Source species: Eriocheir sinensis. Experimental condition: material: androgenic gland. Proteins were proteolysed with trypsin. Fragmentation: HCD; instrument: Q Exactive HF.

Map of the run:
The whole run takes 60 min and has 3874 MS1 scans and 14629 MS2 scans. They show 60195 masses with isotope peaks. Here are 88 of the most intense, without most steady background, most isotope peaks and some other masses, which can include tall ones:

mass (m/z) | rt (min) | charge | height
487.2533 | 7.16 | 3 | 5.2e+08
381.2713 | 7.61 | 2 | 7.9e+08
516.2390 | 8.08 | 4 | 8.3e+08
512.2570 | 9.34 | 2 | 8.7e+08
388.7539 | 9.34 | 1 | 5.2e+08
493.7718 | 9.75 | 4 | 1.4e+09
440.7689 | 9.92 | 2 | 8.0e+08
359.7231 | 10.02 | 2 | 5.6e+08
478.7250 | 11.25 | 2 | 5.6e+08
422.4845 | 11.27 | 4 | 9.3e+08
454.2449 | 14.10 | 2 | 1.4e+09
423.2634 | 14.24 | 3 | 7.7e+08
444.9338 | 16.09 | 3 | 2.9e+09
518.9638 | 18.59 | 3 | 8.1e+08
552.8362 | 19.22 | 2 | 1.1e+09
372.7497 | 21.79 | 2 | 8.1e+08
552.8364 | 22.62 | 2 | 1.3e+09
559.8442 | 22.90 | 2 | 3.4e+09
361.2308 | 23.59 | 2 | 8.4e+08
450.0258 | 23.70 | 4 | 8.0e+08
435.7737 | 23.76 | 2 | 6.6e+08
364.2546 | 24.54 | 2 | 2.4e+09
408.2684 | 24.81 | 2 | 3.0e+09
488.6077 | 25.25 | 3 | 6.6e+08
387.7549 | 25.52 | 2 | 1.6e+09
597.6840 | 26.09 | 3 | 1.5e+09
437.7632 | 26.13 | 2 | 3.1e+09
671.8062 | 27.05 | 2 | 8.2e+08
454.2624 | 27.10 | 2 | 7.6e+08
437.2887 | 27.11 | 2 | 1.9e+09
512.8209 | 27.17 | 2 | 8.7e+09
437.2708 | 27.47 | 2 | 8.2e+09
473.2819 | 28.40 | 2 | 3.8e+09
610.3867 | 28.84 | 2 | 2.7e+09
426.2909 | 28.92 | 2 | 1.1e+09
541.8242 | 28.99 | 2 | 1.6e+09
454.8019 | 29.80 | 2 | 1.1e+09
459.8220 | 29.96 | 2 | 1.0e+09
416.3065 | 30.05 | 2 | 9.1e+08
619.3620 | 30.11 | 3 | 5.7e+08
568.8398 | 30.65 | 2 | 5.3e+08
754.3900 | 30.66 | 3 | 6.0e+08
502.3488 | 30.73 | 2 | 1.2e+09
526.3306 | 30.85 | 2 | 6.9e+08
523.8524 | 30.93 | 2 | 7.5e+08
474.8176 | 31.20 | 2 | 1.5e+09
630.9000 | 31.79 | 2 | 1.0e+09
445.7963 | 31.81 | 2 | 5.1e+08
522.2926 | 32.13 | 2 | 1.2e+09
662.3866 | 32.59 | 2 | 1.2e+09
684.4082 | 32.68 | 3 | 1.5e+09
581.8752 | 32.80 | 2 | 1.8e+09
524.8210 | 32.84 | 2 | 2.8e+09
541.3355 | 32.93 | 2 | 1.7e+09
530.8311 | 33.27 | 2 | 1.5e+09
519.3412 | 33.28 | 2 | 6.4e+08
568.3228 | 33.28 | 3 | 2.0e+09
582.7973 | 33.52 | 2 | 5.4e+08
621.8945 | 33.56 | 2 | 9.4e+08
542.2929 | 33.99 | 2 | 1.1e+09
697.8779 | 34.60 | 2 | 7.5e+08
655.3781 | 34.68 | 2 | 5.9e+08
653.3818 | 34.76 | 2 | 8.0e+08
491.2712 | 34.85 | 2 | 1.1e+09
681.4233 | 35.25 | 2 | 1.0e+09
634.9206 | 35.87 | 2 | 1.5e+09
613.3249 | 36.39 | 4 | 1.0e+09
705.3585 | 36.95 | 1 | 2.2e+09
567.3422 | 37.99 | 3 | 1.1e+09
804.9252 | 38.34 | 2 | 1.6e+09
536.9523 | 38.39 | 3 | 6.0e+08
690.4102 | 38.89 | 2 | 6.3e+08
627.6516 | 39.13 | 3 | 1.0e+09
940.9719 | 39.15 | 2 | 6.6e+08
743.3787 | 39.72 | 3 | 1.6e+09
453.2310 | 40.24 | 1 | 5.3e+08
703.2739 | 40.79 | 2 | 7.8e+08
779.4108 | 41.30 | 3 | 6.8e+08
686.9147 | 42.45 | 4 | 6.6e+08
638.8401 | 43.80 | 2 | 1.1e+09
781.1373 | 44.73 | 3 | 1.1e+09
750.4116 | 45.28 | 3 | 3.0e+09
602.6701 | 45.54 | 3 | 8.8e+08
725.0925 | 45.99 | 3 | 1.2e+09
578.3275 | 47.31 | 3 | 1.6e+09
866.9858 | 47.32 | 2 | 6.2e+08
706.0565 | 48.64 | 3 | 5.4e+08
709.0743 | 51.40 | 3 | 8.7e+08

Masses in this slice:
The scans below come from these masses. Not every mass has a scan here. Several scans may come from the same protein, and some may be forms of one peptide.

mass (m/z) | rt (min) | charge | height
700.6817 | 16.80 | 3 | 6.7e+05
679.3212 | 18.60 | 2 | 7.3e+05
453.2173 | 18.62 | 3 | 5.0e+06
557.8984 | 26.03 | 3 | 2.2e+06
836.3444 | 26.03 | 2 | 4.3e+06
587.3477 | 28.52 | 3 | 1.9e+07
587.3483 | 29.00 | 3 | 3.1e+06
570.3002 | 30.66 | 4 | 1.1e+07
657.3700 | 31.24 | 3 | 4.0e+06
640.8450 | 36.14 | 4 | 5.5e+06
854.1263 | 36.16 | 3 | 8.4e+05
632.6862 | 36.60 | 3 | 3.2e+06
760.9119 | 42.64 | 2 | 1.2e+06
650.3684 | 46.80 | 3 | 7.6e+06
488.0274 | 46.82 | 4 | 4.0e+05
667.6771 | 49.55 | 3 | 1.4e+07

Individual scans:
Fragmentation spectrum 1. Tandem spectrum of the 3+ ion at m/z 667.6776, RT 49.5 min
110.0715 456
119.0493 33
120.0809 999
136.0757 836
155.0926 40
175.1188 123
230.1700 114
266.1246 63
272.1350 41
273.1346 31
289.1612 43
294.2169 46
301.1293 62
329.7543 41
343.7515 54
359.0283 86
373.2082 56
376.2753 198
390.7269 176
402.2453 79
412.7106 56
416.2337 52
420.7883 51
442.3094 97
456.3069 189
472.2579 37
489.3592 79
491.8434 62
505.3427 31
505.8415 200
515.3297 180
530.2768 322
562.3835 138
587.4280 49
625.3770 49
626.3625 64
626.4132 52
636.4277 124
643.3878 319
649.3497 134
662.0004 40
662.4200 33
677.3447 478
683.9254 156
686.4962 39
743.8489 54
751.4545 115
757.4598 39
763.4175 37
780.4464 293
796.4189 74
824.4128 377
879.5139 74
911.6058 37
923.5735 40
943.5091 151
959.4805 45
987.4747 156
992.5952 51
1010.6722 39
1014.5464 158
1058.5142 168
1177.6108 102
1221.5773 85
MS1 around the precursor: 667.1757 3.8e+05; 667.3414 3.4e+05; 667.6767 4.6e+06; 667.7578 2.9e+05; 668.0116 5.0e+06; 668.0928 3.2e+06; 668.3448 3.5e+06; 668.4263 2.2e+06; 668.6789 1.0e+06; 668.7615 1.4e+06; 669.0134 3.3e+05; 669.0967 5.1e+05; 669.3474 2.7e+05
Candidates:
  [+229.1629]-GENFFYAYHQLLNR (prob. 99%)
Source protein: Cryptocyanin (A0A0A6ZD98, Eriocheir sinensis)
Peak annotations: {"imm(H)": 110.07, "imm(F)": 120.08, "imm(Y)": 136.08, "y(1)": 175.12, "intact tag": 230.17, "HQ internal": 266.12, "y(2)-NH3": 272.14, "YH-CO internal": 273.13, "y(2)": 289.16, "YH internal": 301.13, "y(6)++": 390.73, "y(3)": 402.25, "b(2)": 416.23, "y(7)++": 472.26, "y(4)": 515.33, "b(3)": 530.28, "y(5)-NH3": 626.36, "y(5)": 643.39, "a(4)": 649.35, "p-NH3+++": 662.00, "b(4)": 677.34, "b(10)++": 743.85, "y(6)-NH3": 763.42, "y(6)": 780.45, "a(5)": 796.42, "b(5)": 824.41, "y(7)": 943.51, "a(6)": 959.48, "b(6)": 987.47, "y(8)": 1014.55, "b(7)": 1058.51, "y(9)": 1177.61, "b(8)": 1221.58}

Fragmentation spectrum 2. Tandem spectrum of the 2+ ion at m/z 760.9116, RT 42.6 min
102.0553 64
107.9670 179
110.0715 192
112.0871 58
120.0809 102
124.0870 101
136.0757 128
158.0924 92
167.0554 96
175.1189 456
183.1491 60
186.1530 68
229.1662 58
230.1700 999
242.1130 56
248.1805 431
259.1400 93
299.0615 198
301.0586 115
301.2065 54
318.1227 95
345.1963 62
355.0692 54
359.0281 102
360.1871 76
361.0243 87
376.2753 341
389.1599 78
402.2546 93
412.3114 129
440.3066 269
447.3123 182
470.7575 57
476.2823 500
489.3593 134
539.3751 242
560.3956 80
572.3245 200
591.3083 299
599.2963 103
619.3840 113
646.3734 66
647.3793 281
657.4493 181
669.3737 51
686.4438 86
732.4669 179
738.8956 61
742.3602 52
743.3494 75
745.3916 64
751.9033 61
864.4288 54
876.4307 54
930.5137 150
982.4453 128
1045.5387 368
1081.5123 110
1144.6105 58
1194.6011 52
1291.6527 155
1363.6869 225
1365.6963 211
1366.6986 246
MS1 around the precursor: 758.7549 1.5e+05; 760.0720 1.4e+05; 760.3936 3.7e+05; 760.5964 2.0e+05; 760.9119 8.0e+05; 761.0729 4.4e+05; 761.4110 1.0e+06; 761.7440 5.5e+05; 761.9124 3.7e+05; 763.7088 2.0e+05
Candidates:
  [+229.1629]-PIVFEDDVTTR (prob. 99%)
Source protein: Prophenoloxdiase (proPO, B1NI95, Eriocheir sinensis)
Peak annotations: {"imm(E)": 102.06, "imm(R-NH3)": 112.09, "imm(F)": 120.08, "y(1)-NH3": 158.09, "y(1)": 175.12, "intact tag": 230.17, "y(2)-NH3": 259.14, "y(3)-NH3": 360.19, "a(2)": 412.31, "b(2)": 440.31, "y(4)": 476.28, "b(3)": 539.38, "y(5)": 591.31, "b(4)": 686.44, "p-H2O++": 751.90, "b(6)": 930.51, "y(8)": 982.45, "b(7)": 1045.54, "y(9)": 1081.51, "b(8)": 1144.61, "y(10)": 1194.60}

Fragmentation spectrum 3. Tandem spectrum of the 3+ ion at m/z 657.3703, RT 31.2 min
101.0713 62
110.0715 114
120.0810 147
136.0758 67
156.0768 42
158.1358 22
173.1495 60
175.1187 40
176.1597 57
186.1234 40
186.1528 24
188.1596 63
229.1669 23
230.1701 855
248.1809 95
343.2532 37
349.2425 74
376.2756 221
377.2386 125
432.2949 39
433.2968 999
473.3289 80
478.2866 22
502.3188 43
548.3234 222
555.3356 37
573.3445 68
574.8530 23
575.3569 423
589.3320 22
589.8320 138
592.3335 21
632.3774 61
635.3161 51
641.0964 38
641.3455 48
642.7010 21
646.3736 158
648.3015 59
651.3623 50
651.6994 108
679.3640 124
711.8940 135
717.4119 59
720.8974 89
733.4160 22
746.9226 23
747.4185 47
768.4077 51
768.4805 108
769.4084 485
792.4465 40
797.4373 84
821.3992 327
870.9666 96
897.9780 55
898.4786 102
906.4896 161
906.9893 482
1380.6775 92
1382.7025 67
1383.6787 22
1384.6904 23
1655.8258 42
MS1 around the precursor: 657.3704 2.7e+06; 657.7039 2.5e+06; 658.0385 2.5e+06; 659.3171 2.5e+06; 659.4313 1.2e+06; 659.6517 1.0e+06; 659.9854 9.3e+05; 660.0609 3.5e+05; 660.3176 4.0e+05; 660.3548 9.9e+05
Candidates:
  [+229.1629]-FTNNDK[+229.1629]IMN[+0.9840]GK[+229.1629] (prob. 99%)
Source protein: Etse (Etse, A0AAU6S4G7, Eriocheir sinensis)
Peak annotations: {"imm(F)": 120.08, "intact tag": 230.17, "a(1)": 349.24, "y(1)": 376.28, "b(1)": 377.24, "y(2)": 433.30, "b(2)": 478.29, "y(3)": 548.32, "y(6)++": 575.36, "b(6)++": 589.83, "b(3)": 592.33, "b(7)++": 646.37, "p-H2O+++": 651.36, "p-NH3+++": 651.70, "y(4)": 679.36, "b(8)++": 711.89, "DK[+229.1629]IM internal": 717.41, "b(9)++": 769.41, "y(5)": 792.45, "y(10)++": 797.44, "b(5)": 821.40}

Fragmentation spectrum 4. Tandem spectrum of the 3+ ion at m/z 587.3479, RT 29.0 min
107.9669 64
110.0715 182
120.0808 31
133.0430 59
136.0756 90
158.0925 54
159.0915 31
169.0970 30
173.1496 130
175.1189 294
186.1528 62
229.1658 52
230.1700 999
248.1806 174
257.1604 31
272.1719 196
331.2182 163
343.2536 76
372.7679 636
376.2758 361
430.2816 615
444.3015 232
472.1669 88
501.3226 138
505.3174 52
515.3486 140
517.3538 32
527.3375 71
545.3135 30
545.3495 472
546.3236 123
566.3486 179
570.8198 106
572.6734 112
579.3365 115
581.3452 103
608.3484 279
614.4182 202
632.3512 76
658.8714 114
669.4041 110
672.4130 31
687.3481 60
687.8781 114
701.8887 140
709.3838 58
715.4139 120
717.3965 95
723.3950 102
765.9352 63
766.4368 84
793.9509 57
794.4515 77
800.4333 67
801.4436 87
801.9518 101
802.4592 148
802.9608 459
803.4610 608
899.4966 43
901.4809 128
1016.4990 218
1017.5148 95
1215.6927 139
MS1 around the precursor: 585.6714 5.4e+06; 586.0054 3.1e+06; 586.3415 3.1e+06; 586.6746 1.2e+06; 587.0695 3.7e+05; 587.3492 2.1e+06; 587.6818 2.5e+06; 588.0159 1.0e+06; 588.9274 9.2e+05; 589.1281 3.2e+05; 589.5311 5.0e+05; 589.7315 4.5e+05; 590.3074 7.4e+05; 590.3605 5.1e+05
Candidates:
  [+229.1629]-TLTPGSN[+0.9840]DIVRK[+229.1629] (prob. 99%)
Source protein: Cryptocyanin (A0A0A6ZD98, Eriocheir sinensis)
Peak annotations: {"intact tag": 230.17, "b(1)": 331.22, "y(4)++": 372.77, "y(1)": 376.28, "y(5)++": 430.28, "b(2)": 444.30, "PGSN[+0.9840]D internal": 472.17, "y(2)-NH3": 515.35, "a(3)": 517.35, "b(3)-H2O": 527.34, "b(3)": 545.35, "p-H2O+++": 581.35, "y(9)++": 608.35, "y(3)-NH3": 614.42, "y(10)++": 658.87, "y(11)++": 715.41, "b(7)": 901.48, "y(9)": 1215.69}

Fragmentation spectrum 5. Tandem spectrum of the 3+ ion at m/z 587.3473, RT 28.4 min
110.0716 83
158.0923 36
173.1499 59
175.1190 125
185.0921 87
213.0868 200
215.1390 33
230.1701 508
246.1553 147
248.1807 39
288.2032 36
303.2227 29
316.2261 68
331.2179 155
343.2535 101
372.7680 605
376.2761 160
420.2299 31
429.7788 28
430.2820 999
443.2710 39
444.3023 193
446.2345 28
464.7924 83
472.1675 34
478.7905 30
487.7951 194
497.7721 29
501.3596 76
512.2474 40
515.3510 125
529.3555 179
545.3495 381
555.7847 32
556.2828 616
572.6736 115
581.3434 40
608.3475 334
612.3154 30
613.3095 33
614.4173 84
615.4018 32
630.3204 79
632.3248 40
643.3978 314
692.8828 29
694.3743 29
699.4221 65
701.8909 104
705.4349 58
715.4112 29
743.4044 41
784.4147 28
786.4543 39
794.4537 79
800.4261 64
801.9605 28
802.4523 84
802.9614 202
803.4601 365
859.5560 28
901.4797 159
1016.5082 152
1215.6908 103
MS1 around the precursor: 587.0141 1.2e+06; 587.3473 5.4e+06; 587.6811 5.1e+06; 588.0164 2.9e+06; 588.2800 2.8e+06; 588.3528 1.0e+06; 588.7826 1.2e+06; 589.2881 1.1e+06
The same precursor as scan 4. The peaks in common include that scan's b(3), b(7), y(1), y(4)++, y(5)++, y(9), y(9)++ and y(11)++.
Candidates:
  [+229.1629]-TLTPGSN[+0.9840]DIVRK[+229.1629] (prob. 99%)
Source protein: Cryptocyanin (A0A0A6ZD98, Eriocheir sinensis)
Peak annotations: {"LT internal": 215.14, "intact tag": 230.17, "a(1)": 303.22, "y(3)++": 316.23, "b(1)": 331.22, "y(4)++": 372.77, "y(1)": 376.28, "y(5)++": 430.28, "b(2)": 444.30, "PGSN[+0.9840]D internal": 472.17, "y(6)-H2O++": 478.79, "y(6)++": 487.80, "y(2)-NH3": 515.35, "b(3)": 545.35, "p-H2O+++": 581.34, "y(9)++": 608.35, "y(3)-NH3": 614.42, "b(11)++": 692.88, "b(5)": 699.42, "y(11)++": 715.41, "b(6)": 786.45, "y(5)": 859.56, "b(7)": 901.48, "b(8)": 1016.51, "y(9)": 1215.69}

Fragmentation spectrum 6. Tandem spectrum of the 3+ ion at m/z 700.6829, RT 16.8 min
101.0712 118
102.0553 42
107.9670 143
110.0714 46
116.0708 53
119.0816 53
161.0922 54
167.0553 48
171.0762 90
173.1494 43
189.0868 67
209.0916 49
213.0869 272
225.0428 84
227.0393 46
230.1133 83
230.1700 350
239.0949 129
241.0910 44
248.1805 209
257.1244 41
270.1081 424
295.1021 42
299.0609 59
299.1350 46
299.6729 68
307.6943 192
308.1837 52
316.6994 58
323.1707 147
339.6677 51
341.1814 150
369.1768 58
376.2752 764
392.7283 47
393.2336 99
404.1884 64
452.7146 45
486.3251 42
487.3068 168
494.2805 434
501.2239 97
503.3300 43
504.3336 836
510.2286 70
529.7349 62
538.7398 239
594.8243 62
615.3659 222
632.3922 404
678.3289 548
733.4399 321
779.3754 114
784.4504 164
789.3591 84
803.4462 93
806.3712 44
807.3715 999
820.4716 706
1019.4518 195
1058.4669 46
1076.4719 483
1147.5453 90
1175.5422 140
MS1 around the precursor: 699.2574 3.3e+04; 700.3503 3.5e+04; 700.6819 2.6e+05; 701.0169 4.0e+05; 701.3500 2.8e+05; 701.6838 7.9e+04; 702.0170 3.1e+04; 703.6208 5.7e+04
Candidates:
  [+229.1629]-GYMSDEPDGVSTQQK[+229.1629] (prob. 90%)
Source protein: Cryptocyanin (A0A0A6ZD98, Eriocheir sinensis)
Peak annotations: {"imm(Q)": 101.07, "imm(E)": 102.06, "intact tag": 230.17, "PDG internal": 270.11, "y(3)-NH3++": 308.18, "y(3)++": 316.70, "PDGV internal": 369.18, "y(1)": 376.28, "y(2)-H2O": 486.33, "y(2)-NH3": 487.31, "y(2)": 504.33, "y(9)++": 594.82, "y(3)-NH3": 615.37, "y(3)": 632.39, "y(4)": 733.44, "y(5)-NH3": 803.45, "y(5)": 820.47}

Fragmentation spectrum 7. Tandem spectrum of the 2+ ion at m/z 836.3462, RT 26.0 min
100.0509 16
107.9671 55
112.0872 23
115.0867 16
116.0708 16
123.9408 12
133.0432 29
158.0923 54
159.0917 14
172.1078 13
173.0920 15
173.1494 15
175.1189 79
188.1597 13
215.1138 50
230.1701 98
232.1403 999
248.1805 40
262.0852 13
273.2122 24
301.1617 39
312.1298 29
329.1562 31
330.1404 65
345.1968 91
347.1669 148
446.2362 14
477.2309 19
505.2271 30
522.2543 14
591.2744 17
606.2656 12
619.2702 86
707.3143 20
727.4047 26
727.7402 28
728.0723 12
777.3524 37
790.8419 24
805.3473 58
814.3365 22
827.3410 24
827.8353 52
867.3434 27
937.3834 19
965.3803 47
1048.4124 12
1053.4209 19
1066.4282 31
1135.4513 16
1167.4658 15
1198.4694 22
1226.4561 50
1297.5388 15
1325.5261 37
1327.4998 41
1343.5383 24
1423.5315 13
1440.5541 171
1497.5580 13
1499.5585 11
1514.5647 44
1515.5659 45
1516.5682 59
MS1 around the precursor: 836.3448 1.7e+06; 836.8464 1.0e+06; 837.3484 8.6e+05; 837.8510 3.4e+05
Candidates:
  [+229.1629]-DC[+57.0215]NWC[+57.0215]TC[+57.0215]VN[+0.9840]GR (prob. 99%)
Source protein: Pacifastin (B7SSU2, Eriocheir sinensis)
Peak annotations: {"imm(R-NH3)": 112.09, "imm(C(cam))": 133.04, "y(1)-NH3": 158.09, "imm(W)": 159.09, "y(1)": 175.12, "y(2)-NH3": 215.11, "intact tag": 230.17, "y(2)": 232.14, "C[+57.0215]T internal": 262.09, "y(3)-H2O": 329.16, "y(3)-NH3": 330.14, "b(1)": 345.20, "y(3)": 347.17, "y(4)": 446.24, "a(2)": 477.23, "b(2)": 505.23, "a(3)": 591.27, "y(5)": 606.27, "b(3)": 619.27, "y(6)": 707.31, "a(4)": 777.35, "b(4)": 805.35, "p-H2O++": 827.34, "p-NH3++": 827.84, "y(7)": 867.34, "a(5)": 937.38, "b(5)": 965.38, "b(6)-H2O": 1048.41, "y(8)": 1053.42, "b(6)": 1066.43, "y(9)": 1167.47, "a(7)": 1198.47, "b(7)": 1226.46, "a(8)": 1297.54, "b(8)": 1325.53, "y(10)": 1327.50, "b(9)-NH3": 1423.53, "b(9)": 1440.55}

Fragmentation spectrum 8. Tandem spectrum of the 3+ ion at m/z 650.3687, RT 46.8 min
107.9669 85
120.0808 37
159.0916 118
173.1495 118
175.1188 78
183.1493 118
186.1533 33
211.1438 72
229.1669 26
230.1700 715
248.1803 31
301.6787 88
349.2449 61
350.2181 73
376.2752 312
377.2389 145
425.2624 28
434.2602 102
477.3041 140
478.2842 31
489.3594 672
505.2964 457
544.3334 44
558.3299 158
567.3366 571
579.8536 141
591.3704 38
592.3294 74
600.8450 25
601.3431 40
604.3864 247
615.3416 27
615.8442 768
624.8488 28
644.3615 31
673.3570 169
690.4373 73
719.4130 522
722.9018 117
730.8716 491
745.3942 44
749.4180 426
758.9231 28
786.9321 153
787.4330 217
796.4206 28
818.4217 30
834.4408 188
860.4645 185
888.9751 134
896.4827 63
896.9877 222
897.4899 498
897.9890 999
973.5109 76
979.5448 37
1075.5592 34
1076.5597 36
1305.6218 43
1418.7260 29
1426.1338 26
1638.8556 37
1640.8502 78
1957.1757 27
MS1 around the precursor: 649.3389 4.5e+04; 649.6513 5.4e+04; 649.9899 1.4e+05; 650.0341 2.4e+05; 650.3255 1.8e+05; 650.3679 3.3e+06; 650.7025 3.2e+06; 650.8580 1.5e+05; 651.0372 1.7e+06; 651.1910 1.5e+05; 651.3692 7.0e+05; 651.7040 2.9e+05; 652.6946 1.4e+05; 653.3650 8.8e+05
Candidates:
  [+229.1629]-FGAPFPIRN[+0.9840]DDIK[+229.1629] (prob. 99%)
Source protein: Cryptocyanin (A0A0A6ZD98, Eriocheir sinensis)
Peak annotations: {"imm(F)": 120.08, "PI-CO internal": 183.15, "PI internal": 211.14, "intact tag": 230.17, "a(1)": 349.24, "y(1)": 376.28, "b(1)": 377.24, "b(2)": 434.26, "a(3)": 477.30, "y(2)": 489.36, "b(3)": 505.30, "b(8)++": 558.33, "y(8)-NH3++": 592.33, "y(8)++": 600.85, "y(3)": 604.39, "b(9)++": 615.84, "p-H2O+++": 644.36, "b(10)++": 673.36, "y(4)": 719.41, "y(10)++": 722.90, "b(11)++": 730.87, "b(5)": 749.42, "y(12)++": 786.93, "y(12)++ M+1": 787.43, "y(5)": 834.44, "y(6)-NH3": 973.51}

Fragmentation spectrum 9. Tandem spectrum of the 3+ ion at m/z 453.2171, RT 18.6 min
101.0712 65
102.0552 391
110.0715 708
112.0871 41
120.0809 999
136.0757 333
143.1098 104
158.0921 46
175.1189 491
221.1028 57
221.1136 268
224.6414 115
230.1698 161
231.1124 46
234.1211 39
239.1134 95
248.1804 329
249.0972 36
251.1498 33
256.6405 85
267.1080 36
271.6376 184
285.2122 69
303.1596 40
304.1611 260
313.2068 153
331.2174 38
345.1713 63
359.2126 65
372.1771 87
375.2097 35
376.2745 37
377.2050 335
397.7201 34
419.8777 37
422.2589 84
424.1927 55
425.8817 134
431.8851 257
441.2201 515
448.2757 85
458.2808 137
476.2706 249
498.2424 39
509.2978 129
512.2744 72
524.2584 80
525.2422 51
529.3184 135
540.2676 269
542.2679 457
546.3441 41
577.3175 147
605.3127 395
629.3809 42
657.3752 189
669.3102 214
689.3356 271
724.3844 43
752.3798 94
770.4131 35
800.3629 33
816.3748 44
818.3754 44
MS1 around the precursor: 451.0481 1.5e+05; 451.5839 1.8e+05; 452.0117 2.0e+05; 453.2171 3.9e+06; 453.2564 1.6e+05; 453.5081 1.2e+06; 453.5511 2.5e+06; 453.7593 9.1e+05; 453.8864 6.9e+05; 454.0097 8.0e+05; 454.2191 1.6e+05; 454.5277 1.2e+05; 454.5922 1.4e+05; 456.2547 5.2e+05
Candidates:
  [+229.1629]-M[+15.9949]YEFTHER (prob. 99%)
Source protein: Cryptocyanin (A0A0A6ZD98, Eriocheir sinensis)
Peak annotations: {"imm(E)": 102.06, "imm(H)": 110.07, "imm(R-NH3)": 112.09, "imm(F)": 120.08, "imm(Y)": 136.08, "y(1)-NH3": 158.09, "y(1)": 175.12, "TH-H2O internal": 221.10, "y(3)++": 221.11, "intact tag": 230.17, "TH internal": 239.11, "HE-H2O internal": 249.10, "HE internal": 267.11, "y(4)++": 271.64, "y(2)": 304.16, "y(5)++": 345.17, "b(1)": 377.21, "y(3)-NH3": 424.19, "p-CH4SO+++": 431.89, "y(3)": 441.22, "b(2)-CH4SO": 476.27, "a(2)": 512.27, "y(4)-H2O": 524.26, "y(4)-NH3": 525.24, "b(2)": 540.27, "y(4)": 542.27, "b(3)-CH4SO": 605.31, "b(3)": 669.31, "y(5)": 689.34, "b(4)-CH4SO": 752.38, "y(6)-H2O": 800.36, "b(4)": 816.37, "y(6)": 818.38}

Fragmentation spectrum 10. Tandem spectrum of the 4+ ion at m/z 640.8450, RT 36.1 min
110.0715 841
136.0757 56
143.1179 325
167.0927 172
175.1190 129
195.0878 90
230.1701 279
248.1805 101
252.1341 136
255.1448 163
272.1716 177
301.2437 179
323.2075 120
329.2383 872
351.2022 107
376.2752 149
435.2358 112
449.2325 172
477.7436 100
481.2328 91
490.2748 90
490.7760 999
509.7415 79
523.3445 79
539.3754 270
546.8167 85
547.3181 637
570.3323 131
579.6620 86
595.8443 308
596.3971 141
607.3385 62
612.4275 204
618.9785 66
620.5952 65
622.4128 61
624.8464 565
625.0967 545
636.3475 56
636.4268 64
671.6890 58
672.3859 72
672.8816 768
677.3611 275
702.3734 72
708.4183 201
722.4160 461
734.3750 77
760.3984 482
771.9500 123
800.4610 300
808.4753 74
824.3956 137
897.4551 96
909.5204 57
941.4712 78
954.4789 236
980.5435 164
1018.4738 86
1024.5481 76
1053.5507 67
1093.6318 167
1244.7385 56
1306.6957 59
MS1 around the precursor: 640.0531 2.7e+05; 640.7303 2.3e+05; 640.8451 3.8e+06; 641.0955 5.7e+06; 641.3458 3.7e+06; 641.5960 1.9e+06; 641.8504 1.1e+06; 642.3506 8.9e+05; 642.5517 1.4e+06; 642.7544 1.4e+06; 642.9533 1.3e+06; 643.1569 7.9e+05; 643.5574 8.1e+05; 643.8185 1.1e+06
Candidates:
  [+229.1629]-DK[+229.1629]YDLPPGVVAHMELYPR as its M+2 isotope (prob. 90%)
Source protein: Cryptocyanin (A0A0A6ZD98, Eriocheir sinensis)
Peak annotations: {"imm(H)": 110.07, "imm(Y)": 136.08, "y(1)": 175.12, "intact tag": 230.17, "PPG internal": 252.13, "y(2)-NH3": 255.14, "y(2)": 272.17, "PPGV internal": 351.20, "y(3)": 435.24, "b(4)++": 490.78, "b(5)++": 547.32, "b(6)++": 595.84, "b(8)++": 672.88, "y(5)": 677.36, "b(9)++": 722.42, "b(10)++": 771.95, "b(4)": 980.54, "b(5)": 1093.63}

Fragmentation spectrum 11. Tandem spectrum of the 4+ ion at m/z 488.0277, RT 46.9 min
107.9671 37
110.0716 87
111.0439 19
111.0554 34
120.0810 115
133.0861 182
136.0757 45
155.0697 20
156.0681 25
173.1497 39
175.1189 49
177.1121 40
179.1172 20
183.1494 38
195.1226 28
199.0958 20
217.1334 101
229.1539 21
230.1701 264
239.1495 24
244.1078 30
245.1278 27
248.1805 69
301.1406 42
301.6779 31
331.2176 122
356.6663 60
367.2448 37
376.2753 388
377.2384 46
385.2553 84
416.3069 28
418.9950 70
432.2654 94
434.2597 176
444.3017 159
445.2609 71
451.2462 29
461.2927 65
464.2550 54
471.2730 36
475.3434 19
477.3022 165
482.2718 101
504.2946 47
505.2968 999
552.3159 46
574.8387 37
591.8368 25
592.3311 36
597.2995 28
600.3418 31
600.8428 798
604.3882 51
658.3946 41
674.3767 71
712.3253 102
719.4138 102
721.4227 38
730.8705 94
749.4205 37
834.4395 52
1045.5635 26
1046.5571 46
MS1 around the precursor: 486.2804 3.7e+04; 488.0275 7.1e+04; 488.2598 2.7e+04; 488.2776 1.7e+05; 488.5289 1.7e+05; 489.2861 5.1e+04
The same neutral mass as scan 8, in a different charge state and at about the same time. Recurring here: that scan's b(3), b(5), b(11)++, y(1), y(3), y(4), y(5) and y(8)++.
Candidates:
  [+229.1629]-FGAPFPIRN[+0.9840]DDIK[+229.1629] (prob. 99%)
Source protein: Cryptocyanin (A0A0A6ZD98, Eriocheir sinensis)
Peak annotations: {"imm(F)": 120.08, "PF-CO internal": 217.13, "intact tag": 230.17, "PF internal": 245.13, "PIR internal": 367.24, "y(1)": 376.28, "b(1)": 377.24, "b(2)": 434.26, "a(3)": 477.30, "y(10)+++": 482.27, "b(3)": 505.30, "y(7)++": 552.32, "y(8)-H2O++": 591.84, "y(8)-NH3++": 592.33, "PIRN[+0.9840]D internal": 597.30, "y(8)++": 600.84, "y(3)": 604.39, "y(9)++": 674.38, "PIRN[+0.9840]DD internal": 712.33, "y(4)": 719.41, "a(5)": 721.42, "b(11)++": 730.87, "b(5)": 749.42, "y(5)": 834.44}

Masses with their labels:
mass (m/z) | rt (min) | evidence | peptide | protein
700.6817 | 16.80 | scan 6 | [+229.1629]-GYMSDEPDGVSTQQK[+229.1629] | Cryptocyanin (A0A0A6ZD98)
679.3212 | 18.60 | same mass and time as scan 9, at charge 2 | [+229.1629]-M[+15.9949]YEFTHER | Cryptocyanin (A0A0A6ZD98)
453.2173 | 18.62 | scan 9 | [+229.1629]-M[+15.9949]YEFTHER | Cryptocyanin (A0A0A6ZD98)
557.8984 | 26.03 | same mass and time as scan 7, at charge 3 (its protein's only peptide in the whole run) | [+229.1629]-DC[+57.0215]NWC[+57.0215]TC[+57.0215]VN[+0.9840]GR | Pacifastin (B7SSU2) (rests on one peptide)
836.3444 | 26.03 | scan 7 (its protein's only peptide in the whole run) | [+229.1629]-DC[+57.0215]NWC[+57.0215]TC[+57.0215]VN[+0.9840]GR | Pacifastin (B7SSU2) (rests on one peptide)
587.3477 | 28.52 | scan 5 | [+229.1629]-TLTPGSN[+0.9840]DIVRK[+229.1629] | Cryptocyanin (A0A0A6ZD98)
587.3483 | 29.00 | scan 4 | [+229.1629]-TLTPGSN[+0.9840]DIVRK[+229.1629] | Cryptocyanin (A0A0A6ZD98)
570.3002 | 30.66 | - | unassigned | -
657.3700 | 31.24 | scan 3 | [+229.1629]-FTNNDK[+229.1629]IMN[+0.9840]GK[+229.1629] | Etse
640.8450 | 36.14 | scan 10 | [+229.1629]-DK[+229.1629]YDLPPGVVAHMELYPR as its M+2 isotope | Cryptocyanin (A0A0A6ZD98)
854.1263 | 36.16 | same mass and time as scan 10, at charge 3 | [+229.1629]-DK[+229.1629]YDLPPGVVAHMELYPR as its M+2 isotope | Cryptocyanin (A0A0A6ZD98)
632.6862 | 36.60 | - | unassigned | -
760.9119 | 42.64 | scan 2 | [+229.1629]-PIVFEDDVTTR | proPO
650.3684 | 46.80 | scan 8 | [+229.1629]-FGAPFPIRN[+0.9840]DDIK[+229.1629] | Cryptocyanin (A0A0A6ZD98)
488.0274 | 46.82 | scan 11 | [+229.1629]-FGAPFPIRN[+0.9840]DDIK[+229.1629] | Cryptocyanin (A0A0A6ZD98)
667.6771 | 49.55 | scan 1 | [+229.1629]-GENFFYAYHQLLNR | Cryptocyanin (A0A0A6ZD98)

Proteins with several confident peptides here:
- Scans 1, 4, 5, 6, 8, 9, 10 and 11: 6 peptides of Cryptocyanin (A0A0A6ZD98, Eriocheir sinensis). These scans cover residues 20-34, 81-88, 242-255, 289-301, 384-401 and 537-548 of its 678 residues.